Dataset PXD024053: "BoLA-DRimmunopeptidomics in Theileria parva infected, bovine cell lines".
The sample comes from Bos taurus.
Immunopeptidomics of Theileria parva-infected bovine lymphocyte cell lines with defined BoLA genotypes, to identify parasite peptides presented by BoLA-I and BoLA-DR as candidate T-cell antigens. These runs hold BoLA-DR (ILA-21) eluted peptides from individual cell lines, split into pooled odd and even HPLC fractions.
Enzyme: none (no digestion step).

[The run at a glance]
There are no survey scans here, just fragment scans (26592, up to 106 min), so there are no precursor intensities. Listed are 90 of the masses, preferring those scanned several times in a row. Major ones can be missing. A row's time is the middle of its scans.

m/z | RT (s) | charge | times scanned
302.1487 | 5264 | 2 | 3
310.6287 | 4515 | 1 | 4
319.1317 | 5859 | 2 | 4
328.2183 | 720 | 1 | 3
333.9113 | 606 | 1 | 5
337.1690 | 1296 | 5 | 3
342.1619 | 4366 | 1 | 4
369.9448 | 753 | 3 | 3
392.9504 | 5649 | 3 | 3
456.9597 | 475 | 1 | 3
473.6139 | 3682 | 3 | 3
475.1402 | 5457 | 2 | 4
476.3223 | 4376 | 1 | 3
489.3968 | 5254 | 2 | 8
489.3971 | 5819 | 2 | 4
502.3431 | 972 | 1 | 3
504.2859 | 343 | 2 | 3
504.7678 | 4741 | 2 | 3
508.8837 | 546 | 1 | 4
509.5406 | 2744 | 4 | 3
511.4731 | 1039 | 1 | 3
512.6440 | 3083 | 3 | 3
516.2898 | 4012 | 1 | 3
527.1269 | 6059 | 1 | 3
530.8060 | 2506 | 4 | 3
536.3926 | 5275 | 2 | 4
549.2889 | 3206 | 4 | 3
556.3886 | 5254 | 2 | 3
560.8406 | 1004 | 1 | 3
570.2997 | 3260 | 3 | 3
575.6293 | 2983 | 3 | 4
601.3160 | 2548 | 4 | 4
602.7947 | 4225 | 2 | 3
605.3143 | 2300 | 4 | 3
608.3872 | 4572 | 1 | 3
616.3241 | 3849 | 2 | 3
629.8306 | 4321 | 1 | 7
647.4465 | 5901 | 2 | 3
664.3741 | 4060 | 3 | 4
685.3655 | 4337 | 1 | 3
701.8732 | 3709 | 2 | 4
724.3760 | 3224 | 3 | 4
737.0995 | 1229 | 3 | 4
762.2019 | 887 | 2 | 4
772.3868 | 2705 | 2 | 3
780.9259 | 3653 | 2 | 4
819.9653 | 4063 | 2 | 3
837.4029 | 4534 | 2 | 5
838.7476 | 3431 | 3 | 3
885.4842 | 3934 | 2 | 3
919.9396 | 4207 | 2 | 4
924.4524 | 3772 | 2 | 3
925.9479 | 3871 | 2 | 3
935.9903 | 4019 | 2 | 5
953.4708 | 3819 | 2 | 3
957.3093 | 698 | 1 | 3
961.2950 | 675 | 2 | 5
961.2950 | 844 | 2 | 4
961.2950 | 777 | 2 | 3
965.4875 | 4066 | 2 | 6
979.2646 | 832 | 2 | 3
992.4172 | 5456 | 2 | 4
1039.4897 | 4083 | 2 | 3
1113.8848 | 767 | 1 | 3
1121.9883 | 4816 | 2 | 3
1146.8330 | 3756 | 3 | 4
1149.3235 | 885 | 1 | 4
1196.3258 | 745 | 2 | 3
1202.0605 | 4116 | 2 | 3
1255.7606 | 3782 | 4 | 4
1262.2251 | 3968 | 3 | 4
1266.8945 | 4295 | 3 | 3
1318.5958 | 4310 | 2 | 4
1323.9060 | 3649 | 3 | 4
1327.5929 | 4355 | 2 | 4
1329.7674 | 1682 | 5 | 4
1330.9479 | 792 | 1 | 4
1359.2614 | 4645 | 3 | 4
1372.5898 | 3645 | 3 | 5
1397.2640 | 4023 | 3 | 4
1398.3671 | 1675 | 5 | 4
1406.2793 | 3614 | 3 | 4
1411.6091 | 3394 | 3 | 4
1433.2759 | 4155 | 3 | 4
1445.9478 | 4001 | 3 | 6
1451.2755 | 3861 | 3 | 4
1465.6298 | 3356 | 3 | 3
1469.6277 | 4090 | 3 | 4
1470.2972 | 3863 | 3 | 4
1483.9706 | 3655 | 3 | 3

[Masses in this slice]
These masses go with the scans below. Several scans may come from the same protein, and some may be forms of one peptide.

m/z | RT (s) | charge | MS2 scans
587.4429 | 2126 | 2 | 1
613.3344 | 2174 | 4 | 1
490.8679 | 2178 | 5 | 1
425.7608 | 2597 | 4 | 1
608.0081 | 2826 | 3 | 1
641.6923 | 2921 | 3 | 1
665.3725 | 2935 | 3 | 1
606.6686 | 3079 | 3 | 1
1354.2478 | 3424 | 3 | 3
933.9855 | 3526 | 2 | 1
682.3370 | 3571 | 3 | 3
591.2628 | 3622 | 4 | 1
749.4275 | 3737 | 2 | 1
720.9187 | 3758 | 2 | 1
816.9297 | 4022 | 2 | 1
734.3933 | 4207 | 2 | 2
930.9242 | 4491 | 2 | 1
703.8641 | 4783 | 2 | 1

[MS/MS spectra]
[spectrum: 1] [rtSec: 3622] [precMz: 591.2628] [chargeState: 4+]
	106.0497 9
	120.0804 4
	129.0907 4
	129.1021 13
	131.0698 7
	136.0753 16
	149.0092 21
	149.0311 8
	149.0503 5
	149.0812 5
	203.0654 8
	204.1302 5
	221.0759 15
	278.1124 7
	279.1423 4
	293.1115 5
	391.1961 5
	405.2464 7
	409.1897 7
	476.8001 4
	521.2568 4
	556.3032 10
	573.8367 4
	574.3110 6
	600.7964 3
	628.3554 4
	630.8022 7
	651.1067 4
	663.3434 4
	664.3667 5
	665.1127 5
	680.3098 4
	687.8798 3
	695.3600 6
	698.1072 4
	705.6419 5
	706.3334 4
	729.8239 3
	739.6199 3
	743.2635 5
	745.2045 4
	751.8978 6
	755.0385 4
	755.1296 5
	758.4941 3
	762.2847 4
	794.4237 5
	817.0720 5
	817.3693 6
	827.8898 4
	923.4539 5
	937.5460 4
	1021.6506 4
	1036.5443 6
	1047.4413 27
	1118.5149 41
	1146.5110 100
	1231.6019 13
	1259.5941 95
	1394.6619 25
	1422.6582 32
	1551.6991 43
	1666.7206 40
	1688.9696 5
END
Peptide call: no peptide assigned

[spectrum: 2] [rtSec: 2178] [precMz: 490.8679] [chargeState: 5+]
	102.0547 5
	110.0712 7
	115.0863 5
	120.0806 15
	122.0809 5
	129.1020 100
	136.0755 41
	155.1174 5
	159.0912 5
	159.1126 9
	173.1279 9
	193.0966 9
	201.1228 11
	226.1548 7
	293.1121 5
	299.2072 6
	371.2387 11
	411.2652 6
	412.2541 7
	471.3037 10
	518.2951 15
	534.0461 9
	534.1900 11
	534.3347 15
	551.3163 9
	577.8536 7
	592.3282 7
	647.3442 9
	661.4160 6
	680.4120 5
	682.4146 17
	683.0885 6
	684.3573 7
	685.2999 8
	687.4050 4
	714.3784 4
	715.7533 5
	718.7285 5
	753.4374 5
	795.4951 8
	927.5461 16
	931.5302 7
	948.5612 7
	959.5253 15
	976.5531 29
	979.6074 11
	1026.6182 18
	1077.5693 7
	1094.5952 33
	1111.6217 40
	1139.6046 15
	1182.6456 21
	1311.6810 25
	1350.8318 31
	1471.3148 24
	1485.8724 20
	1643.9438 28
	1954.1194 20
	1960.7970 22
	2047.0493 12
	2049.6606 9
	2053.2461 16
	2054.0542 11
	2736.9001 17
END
Peptide call: KEKKKGNYYEFLKLQNKEY
Reliability: tentative
From: Beta-galactoside alpha-2,6-sialyltransferase 1 (St6 Gal I, O18974), if the peptide is right
Ions assigned: imm E at 102.0547, imm F at 120.0806, imm Y at 136.0755, y2-H2O at 293.1121, y8^2 at 518.2951, y10-H2O^2 at 647.3442, b6-NH3 at 682.4146, b7-H2O at 795.4951, a8 at 948.5612, b8-NH3 at 959.5253, b8 at 976.5531, a9 at 1111.6217, b9 at 1139.6046, y9 at 1182.6456, y10 at 1311.6810, y16-H2O at 2047.0493

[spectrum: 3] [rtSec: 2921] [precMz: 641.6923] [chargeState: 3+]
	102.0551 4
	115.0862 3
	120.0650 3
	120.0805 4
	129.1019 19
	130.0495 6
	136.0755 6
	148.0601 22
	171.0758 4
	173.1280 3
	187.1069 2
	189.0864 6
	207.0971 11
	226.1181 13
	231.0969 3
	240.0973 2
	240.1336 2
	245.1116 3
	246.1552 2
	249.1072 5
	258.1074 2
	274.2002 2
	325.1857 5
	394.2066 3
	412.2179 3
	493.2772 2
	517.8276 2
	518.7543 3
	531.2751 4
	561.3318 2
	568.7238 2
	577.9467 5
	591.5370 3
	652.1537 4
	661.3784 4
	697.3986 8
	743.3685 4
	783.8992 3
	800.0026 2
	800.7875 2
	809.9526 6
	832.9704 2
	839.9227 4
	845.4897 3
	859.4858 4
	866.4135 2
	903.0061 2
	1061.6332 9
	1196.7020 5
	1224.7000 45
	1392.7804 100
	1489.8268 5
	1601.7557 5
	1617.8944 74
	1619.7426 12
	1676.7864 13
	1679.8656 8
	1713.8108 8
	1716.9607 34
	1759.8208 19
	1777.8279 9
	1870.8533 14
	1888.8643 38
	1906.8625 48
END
Peptide call: KKSKLEFSIYPAPQVST
Reliability: firm
From: Tubulin alpha-1B chain (P81947) (or a close relative)
Ions assigned: y1-H2O at 102.0551, y1 at 120.0650, imm F at 120.0805, b2^2 at 129.1019, imm Y at 136.0755, internal VS at 187.1069, y2-H2O at 189.0864, y2 at 207.0971, internal PQ at 226.1181, internal PQV at 325.1857, internal PAPQ at 394.2066, internal PQVS at 412.2179, internal PAPQV at 493.2772, y5 at 531.2751, b11^2 at 661.3784, b9 at 1061.6332, a10 at 1196.7020, b10 at 1224.7000, b12 at 1392.7804, b13 at 1489.8268, b14 at 1617.8944, b15 at 1716.9607

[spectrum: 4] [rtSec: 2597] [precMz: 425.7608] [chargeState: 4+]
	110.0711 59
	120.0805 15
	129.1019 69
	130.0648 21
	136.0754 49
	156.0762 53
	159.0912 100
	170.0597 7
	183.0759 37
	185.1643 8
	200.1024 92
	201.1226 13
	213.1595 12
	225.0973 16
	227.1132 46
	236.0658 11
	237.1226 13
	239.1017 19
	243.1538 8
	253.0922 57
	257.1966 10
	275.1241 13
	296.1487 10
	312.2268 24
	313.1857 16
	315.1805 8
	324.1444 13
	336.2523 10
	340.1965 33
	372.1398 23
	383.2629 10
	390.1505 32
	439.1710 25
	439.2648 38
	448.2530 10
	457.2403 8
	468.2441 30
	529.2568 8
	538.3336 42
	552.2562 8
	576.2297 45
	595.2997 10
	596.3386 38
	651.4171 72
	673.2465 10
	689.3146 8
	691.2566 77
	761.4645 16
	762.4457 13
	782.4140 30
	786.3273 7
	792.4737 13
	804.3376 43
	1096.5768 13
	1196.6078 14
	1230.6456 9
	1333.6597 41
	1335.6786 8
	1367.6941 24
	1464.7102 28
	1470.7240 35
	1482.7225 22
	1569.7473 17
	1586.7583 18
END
Peptide call: unassigned
Part of the spectrum fits: LDHHWDLWKKTYG, charge 4, m/z 425.47; its peaks: y2 at 239.1017, y4 at 468.2441, y5 at 596.3386, b5 at 689.3146, y6 at 782.4140, b6 at 804.3376, y9 at 1196.6078, y11 at 1470.7240

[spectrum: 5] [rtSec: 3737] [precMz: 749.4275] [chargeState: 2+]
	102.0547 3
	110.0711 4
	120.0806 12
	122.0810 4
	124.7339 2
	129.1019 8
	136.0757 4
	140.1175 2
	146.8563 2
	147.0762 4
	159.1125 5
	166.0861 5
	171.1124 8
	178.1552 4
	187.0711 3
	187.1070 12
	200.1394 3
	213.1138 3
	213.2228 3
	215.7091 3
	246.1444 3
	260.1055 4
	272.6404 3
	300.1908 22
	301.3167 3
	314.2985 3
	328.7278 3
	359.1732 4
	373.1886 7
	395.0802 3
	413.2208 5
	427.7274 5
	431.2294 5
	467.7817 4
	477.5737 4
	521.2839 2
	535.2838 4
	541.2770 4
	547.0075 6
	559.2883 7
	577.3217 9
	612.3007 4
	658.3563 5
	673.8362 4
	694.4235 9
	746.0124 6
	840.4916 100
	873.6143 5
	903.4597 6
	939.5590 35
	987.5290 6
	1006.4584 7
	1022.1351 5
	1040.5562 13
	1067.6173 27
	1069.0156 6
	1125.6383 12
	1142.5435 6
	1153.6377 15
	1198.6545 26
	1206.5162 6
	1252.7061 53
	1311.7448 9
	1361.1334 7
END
Peptide call: SVIMQVPERIVVAG
Reliability: firm
From: Mitochondrial fission factor (MFF, Q3ZCD8)
Ions assigned: imm E at 102.0547, y2 at 147.0762, a2 at 159.1125, internal VA at 171.1124, b2 at 187.1070, y3 at 246.1444, internal MQ at 260.1055, b3 at 300.1908, internal MQV at 359.1732, internal IMQ at 373.1886, b4-H2O at 413.2208, b4 at 431.2294, b5-H2O at 541.2770, b5 at 559.2883, b10^2 at 577.3217, b6 at 658.3563, internal PERIVV at 694.4235, y8 at 840.4916, y9 at 939.5590, b9 at 1040.5562, y10 at 1067.6173, a10 at 1125.6383, b10 at 1153.6377, y11 at 1198.6545, b11 at 1252.7061, y12 at 1311.7448

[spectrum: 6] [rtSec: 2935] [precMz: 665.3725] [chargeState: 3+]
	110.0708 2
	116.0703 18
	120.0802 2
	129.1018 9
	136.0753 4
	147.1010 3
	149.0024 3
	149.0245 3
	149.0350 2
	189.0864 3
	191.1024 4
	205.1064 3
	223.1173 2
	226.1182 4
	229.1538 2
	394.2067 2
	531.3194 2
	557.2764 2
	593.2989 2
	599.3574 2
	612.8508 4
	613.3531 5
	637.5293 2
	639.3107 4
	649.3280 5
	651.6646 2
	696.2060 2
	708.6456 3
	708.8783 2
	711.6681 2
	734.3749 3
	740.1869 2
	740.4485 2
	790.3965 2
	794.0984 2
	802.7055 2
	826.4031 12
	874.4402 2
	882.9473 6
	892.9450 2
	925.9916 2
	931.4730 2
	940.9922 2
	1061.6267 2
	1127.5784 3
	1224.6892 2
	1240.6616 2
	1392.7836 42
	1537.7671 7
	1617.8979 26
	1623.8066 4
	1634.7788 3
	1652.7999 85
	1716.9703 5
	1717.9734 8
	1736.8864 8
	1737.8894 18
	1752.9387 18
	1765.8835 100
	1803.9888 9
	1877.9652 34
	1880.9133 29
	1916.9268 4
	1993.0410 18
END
Against scan 3, this peptide measures about 71.04 Da heavier. Recurring here: that scan's b2^2, b9, b10, b12, b14 and b15. Shifted by that mass: that scan's y1 to 191.1024 (y2 here).
Peptide call: KKSKLEFSIYPAPQVSTA
Reliability: good
From: Tubulin alpha-1B chain (P81947) (or a close relative)
Ions assigned: imm F at 120.0802, b2^2 at 129.1018, imm Y at 136.0753, y2 at 191.1024, internal PAPQ at 394.2067, b9^2 at 531.3194, b10^2 at 612.8508, b10^2 M+1 at 613.3531, b9 at 1061.6267, b10 at 1224.6892, b12 at 1392.7836, b14 at 1617.8979, b15 at 1716.9703, b15 M+1 at 1717.9734, y16 at 1737.8894, b16 at 1803.9888

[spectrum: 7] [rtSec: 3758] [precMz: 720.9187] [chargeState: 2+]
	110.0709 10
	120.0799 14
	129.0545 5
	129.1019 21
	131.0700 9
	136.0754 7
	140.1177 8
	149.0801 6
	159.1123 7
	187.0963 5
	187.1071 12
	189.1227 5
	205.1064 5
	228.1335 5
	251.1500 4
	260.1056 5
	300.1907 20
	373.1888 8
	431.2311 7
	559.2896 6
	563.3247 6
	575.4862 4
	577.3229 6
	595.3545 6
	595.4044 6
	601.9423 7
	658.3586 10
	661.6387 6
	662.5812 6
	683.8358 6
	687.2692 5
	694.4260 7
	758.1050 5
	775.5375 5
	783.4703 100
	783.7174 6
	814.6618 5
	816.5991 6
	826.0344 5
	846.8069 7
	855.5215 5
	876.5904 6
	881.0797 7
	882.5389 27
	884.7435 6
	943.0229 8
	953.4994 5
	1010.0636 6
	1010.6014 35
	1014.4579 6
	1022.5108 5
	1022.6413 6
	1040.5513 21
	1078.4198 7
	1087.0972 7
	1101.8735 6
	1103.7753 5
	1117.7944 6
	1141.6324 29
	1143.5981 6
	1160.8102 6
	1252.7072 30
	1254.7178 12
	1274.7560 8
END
Against scan 5, this peptide measures about 57.02 Da lighter. Shared peaks include scan 5's b2, b3, b4, b5, b6, b9, b10^2 and b11. Shifted by that mass: scan 5's y3 to 189.1227 (y2 here), y8 to 783.4703 (y7 here), y9 to 882.5389 (y8 here), y10 to 1010.6014 (y9 here), y11 to 1141.6324 (y10 here).
Peptide call: SVIMQVPERIVVA
Reliability: firm
From: Mitochondrial fission factor (MFF, Q3ZCD8)
Ions assigned: a2 at 159.1123, b2 at 187.1071, y2 at 189.1227, internal QV at 228.1335, internal MQ at 260.1056, b3 at 300.1907, internal IMQ at 373.1888, b4 at 431.2311, b5 at 559.2896, b10^2 at 577.3229, internal PERIV at 595.3545, b6 at 658.3586, internal PERIVV at 694.4260, y7 at 783.4703, y8 at 882.5389, y9 at 1010.6014, b9 at 1040.5513, y10 at 1141.6324, b11 at 1252.7072, y11 at 1254.7178

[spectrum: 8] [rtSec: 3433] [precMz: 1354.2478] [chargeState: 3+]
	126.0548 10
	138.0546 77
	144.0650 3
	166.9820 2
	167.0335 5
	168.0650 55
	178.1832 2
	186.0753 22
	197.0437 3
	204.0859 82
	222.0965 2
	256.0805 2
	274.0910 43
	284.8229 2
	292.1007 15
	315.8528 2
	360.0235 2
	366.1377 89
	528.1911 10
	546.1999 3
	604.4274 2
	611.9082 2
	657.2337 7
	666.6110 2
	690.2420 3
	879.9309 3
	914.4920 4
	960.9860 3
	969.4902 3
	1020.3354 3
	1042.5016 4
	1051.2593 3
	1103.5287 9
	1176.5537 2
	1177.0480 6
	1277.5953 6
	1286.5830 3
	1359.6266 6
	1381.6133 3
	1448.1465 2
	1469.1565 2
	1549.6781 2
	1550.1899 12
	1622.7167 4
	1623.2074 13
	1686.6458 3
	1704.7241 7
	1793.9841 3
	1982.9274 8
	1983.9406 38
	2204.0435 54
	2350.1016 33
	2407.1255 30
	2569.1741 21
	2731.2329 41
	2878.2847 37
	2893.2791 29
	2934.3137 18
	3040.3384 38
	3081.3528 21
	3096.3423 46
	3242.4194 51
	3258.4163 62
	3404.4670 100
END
Peptide call: none found

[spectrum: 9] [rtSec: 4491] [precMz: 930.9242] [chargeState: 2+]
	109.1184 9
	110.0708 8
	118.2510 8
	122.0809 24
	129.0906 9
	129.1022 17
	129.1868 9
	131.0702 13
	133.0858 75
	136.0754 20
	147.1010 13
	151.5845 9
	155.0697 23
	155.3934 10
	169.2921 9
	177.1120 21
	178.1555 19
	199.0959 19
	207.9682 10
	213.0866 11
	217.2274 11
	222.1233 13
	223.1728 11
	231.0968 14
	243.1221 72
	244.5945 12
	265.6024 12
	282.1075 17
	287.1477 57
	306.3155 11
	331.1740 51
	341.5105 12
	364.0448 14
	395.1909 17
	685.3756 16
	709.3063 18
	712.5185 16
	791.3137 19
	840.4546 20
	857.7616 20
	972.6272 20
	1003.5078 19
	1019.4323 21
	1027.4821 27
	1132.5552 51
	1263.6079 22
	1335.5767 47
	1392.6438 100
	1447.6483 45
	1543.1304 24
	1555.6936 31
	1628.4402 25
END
Peptide call: (+42.01)-AEISRIQYEMEYTEG
Reliability: good
From: Mitochondrial fission factor (MFF, Q3ZCD8)
Ions assigned: imm Y at 136.0754, b7 at 840.4546, b8 at 1003.5078, b9 at 1132.5552, b10 at 1263.6079, b11 at 1392.6438, b12 at 1555.6936

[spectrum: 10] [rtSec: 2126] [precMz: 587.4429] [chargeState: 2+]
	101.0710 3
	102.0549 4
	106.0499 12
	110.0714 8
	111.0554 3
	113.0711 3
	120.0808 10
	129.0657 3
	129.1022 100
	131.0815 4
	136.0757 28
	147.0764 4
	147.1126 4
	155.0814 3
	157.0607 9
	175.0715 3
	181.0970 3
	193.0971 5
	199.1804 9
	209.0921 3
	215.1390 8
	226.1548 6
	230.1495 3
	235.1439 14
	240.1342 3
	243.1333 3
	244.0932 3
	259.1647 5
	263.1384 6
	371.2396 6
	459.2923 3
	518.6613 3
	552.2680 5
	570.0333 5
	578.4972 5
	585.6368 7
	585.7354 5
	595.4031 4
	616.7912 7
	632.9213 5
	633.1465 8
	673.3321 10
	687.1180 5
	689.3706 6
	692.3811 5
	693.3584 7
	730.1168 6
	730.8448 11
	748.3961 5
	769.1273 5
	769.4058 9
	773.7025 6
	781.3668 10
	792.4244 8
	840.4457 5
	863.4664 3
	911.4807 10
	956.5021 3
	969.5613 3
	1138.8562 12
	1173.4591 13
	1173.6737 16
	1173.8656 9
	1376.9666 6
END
Peptide call: no peptide assigned

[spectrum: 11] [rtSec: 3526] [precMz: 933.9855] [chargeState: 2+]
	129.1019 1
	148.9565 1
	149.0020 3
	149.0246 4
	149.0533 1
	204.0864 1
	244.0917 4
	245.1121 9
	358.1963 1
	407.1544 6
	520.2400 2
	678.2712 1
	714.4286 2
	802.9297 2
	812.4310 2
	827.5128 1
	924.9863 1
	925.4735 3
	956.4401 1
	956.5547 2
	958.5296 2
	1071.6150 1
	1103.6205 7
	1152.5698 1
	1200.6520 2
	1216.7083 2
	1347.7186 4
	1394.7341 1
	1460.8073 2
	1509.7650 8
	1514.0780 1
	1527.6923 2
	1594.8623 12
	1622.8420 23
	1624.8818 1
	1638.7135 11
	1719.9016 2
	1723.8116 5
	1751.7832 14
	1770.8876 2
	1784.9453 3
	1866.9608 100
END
Peptide call: DQYIFELSRKTQIPE
Reliability: firm
From: Vitamin D-binding protein (GC, Q3MHN5)
Ions assigned: b2 at 244.0917, y2 at 245.1121, y3 at 358.1963, b3 at 407.1544, b4 at 520.2400, b13-H2O^2 at 802.9297, y13^2 at 812.4310, prec-NH3^2 at 925.4735, y8 at 958.5296, y9 at 1071.6150, b9 at 1152.5698, y10 at 1200.6520, y11 at 1347.7186, y12 at 1460.8073, b12 at 1509.7650, a13 at 1594.8623, b13 at 1622.8420, b14 at 1719.9016, prec at 1866.9608

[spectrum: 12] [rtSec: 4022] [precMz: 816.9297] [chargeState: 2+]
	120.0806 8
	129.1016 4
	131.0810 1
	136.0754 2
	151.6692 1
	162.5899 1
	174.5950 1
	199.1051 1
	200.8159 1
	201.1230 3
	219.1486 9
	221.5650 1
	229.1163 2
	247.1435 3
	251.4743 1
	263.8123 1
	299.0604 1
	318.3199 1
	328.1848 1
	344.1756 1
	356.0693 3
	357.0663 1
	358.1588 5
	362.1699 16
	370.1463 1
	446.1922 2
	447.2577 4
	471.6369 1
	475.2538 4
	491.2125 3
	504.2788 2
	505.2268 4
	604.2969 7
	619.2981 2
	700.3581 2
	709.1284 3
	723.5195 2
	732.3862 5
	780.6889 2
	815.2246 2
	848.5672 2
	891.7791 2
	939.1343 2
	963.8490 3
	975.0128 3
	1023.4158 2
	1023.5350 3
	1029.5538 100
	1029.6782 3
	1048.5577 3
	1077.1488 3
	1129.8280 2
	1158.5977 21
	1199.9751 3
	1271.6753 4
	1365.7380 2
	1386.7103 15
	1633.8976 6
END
Peptide call: FVDLEPTVIDEVRT
Reliability: firm
From: Tubulin alpha-1B chain (P81947) (or a close relative)
Ions assigned: imm F at 120.0806, internal PT at 199.1051, internal TV at 201.1230, a2 at 219.1486, internal DL at 229.1163, b2 at 247.1435, internal VDL at 328.1848, internal DLE at 358.1588, b3 at 362.1699, a4 at 447.2577, b4 at 475.2538, y4 at 504.2788, b5 at 604.2969, y5 at 619.2981, y6 at 732.3862, y9 at 1029.5538, y10 at 1158.5977, y11 at 1271.6753, y12 at 1386.7103

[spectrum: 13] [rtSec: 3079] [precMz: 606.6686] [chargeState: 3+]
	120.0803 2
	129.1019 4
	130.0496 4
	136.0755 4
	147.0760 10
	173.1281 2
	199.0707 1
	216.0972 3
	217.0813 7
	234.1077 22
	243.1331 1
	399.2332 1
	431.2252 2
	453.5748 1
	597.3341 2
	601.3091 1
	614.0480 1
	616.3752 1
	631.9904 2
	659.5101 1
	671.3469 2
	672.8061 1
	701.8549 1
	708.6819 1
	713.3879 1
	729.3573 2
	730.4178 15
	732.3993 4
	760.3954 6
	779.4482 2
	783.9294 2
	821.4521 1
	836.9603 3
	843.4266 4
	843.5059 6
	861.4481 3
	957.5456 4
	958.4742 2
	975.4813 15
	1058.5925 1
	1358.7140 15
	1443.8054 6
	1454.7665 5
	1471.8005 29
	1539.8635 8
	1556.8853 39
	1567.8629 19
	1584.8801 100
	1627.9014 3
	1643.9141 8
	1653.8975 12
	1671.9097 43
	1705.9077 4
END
Peptide call: IERPTYTNLNRLISQ
Reliability: firm
From: Tubulin alpha-1B chain (P81947) (or a close relative)
Ions assigned: y1-NH3 at 130.0496, imm Y at 136.0755, y1 at 147.0760, y2-H2O at 216.0972, y2-NH3 at 217.0813, y2 at 234.1077, b2 at 243.1331, b3 at 399.2332, b7^2 at 431.2252, b5 at 597.3341, y5 at 616.3752, b11-NH3^2 at 671.3469, y6-NH3 at 713.3879, y6 at 730.4178, a6 at 732.3993, b6 at 760.3954, b7-H2O at 843.4266, y7 at 843.5059, b7 at 861.4481, y8 at 957.5456, b8 at 975.4813, y9 at 1058.5925, b11 at 1358.7140, a12 at 1443.8054, b12-NH3 at 1454.7665, b12 at 1471.8005, a13 at 1556.8853, b13-NH3 at 1567.8629, b13 at 1584.8801, a14 at 1643.9141, b14-H2O at 1653.8975, b14 at 1671.9097

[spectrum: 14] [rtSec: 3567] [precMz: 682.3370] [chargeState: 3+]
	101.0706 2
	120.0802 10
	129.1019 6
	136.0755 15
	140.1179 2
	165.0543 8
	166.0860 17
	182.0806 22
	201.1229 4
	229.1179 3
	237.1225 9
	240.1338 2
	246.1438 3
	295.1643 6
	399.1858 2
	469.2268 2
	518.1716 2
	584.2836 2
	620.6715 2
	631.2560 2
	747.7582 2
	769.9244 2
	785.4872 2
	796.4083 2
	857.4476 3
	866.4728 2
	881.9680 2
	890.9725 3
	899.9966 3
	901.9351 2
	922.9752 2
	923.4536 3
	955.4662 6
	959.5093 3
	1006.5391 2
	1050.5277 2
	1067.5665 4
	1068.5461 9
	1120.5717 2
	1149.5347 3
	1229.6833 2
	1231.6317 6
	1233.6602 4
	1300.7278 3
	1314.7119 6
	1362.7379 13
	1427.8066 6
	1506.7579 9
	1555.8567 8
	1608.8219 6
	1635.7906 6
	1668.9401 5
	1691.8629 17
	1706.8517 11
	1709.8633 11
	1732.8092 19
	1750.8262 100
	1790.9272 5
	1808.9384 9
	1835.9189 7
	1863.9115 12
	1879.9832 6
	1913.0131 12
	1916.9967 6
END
Peptide call: EKNMVKYLNLGTDEDIY
Reliability: good
From: Beta-galactoside alpha-2,6-sialyltransferase 1 (St6 Gal I, O18974)
Ions assigned: imm Y at 136.0755, y1 at 182.0806, internal DI-CO at 201.1229, internal DI at 229.1179, b2-H2O at 240.1338, y2 at 295.1643, b5-H2O at 584.2836, b16-H2O^2 at 923.4536, b8 at 1006.5391, b9 at 1120.5717, b10 at 1233.6602, b13 at 1506.7579, b14 at 1635.7906, b15-H2O at 1732.8092, b15 at 1750.8262, a16 at 1835.9189, b16 at 1863.9115

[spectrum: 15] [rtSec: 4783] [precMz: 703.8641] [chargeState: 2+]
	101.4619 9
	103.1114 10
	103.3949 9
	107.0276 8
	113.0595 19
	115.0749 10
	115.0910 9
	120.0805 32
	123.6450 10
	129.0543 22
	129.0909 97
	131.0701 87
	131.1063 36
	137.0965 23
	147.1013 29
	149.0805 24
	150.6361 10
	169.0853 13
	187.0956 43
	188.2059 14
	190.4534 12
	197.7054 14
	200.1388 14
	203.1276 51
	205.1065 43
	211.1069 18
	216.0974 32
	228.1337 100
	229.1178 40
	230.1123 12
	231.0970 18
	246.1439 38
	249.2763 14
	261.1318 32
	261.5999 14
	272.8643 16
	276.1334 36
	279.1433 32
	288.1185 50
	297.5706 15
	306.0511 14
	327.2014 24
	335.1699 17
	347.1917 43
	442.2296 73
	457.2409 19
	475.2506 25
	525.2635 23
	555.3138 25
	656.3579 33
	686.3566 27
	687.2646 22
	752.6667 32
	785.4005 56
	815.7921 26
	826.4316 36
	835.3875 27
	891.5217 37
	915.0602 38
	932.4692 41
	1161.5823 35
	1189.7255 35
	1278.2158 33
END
Peptide call: LNVDLTEFQTNL
Reliability: firm
From: Tubulin alpha-1B chain (P81947) (or a close relative)
Ions assigned: imm F at 120.0805, a2 at 200.1388, b2-NH3 at 211.1069, b2 at 228.1337, y2-NH3 at 229.1178, y2 at 246.1439, b3 at 327.2014, y3 at 347.1917, b4 at 442.2296, y4-H2O at 457.2409, y4 at 475.2506, b5 at 555.3138, b6 at 656.3579, b7 at 785.4005, y7-NH3 at 835.3875, b8 at 932.4692, b10 at 1161.5823

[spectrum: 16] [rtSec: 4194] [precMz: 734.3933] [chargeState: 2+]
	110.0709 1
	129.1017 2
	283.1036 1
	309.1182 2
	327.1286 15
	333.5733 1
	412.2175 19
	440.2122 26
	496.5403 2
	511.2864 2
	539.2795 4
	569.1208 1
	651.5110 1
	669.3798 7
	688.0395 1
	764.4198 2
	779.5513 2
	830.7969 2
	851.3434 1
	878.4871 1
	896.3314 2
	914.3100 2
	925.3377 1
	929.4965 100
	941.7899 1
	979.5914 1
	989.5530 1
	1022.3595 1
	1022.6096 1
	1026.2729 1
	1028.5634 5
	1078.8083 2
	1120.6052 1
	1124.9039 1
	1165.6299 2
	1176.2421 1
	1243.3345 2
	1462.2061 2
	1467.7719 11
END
Peptide call: (-17.03)-QTNLVPYPRIHF
Reliability: good
From: Tubulin alpha-1B chain (P81947) (or a close relative)
Ions assigned: imm H at 110.0709, b3-H2O at 309.1182, b3 at 327.1286, a4 at 412.2175, b4 at 440.2122, a5 at 511.2864, b5 at 539.2795, y5 at 669.3798, internal PYPRIH at 764.4198, y7 at 929.4965, y8 at 1028.5634, b10 at 1165.6299, prec at 1467.7719

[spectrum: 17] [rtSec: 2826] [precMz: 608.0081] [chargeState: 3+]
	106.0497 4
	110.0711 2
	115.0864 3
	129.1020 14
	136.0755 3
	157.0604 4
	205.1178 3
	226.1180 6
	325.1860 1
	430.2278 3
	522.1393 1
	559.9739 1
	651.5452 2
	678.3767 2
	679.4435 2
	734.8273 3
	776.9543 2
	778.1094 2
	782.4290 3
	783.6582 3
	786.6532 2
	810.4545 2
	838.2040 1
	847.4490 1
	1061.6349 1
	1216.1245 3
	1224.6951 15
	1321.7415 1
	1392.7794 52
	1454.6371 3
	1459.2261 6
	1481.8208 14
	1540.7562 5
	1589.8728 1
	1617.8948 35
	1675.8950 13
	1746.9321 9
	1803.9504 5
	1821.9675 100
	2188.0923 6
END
Against scan 3, the neutral mass is about 101.05 Da lighter. Shared peaks include scan 3's b2^2, b9, b10, b12 and b14. Shifted by that mass: that scan's y5 to 430.2278 (y4 here).
Peptide call: KKSKLEFSIYPAPQVS
Reliability: firm
From: Tubulin alpha-1B chain (P81947) (or a close relative)
Ions assigned: y1 at 106.0497, b2^2 at 129.1020, imm Y at 136.0755, y2 at 205.1178, internal PQ at 226.1180, internal PQV at 325.1860, y4 at 430.2278, b9 at 1061.6349, b10 at 1224.6951, b11 at 1321.7415, b12 at 1392.7794, b14 at 1617.8948, y15-H2O at 1675.8950

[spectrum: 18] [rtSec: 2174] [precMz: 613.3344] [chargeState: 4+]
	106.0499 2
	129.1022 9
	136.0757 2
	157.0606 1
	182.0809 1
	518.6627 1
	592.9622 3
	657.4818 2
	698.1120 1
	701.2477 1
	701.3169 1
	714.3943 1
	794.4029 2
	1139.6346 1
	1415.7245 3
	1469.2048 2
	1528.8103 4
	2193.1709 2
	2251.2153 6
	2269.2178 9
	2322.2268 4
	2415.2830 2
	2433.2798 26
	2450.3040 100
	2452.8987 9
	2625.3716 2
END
Peptide call: KEKKKGNYYEFLKLQNKEY
Reliability: good
From: Beta-galactoside alpha-2,6-sialyltransferase 1 (St6 Gal I, O18974)
Ions assigned: imm Y at 136.0757, y1 at 182.0809, y6 at 794.4029, b9 at 1139.6346, b11 at 1415.7245, b12 at 1528.8103, y17 at 2193.1709, b18-H2O at 2251.2153, b18 at 2269.2178, y18 at 2322.2268, prec at 2450.3040

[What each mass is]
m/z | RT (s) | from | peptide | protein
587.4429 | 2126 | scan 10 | unknown | -
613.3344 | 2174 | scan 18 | KEKKKGNYYEFLKLQNKEY | St6 Gal I
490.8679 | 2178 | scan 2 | KEKKKGNYYEFLKLQNKEY (uncertain) | St6 Gal I, if the peptide is right
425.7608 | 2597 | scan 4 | unknown | -
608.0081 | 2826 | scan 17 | KKSKLEFSIYPAPQVS | Tubulin alpha-1B chain (P81947) (or a close relative)
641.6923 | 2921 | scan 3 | KKSKLEFSIYPAPQVST | Tubulin alpha-1B chain (P81947) (or a close relative)
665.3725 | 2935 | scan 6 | KKSKLEFSIYPAPQVSTA | Tubulin alpha-1B chain (P81947) (or a close relative)
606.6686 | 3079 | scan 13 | IERPTYTNLNRLISQ | Tubulin alpha-1B chain (P81947) (or a close relative)
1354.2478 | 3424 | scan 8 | unknown | -
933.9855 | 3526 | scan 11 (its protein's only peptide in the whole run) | DQYIFELSRKTQIPE | GC (rests on one peptide)
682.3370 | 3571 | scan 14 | EKNMVKYLNLGTDEDIY | St6 Gal I
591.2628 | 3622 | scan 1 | unknown | -
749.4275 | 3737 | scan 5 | SVIMQVPERIVVAG | MFF
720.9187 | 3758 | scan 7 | SVIMQVPERIVVA | MFF
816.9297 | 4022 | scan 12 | FVDLEPTVIDEVRT | Tubulin alpha-1B chain (P81947) (or a close relative)
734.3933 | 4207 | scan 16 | (-17.03)-QTNLVPYPRIHF | Tubulin alpha-1B chain (P81947) (or a close relative)
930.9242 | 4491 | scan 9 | (+42.01)-AEISRIQYEMEYTEG | MFF
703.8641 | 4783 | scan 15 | LNVDLTEFQTNL | Tubulin alpha-1B chain (P81947) (or a close relative)

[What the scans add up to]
- Scans 3, 6, 12, 13, 15, 16 and 17: 7 peptides of Tubulin alpha-1B chain (P81947). These scans cover residues 67-80, 163-180, 219-233 and 248-267 of its 451 residues. Each could also come from a close relative.
- Scans 5, 7 and 9: 3 peptides of Mitochondrial fission factor (MFF, Q3ZCD8). These scans cover residues 2-16 and 48-61 of its 218 residues.
- Scans 14 and 18: 2 peptides of Beta-galactoside alpha-2,6-sialyltransferase 1 (St6 Gal I, O18974). These scans cover residues 28-46 and 372-388 of its 405 residues. Scan 2 may belong here too.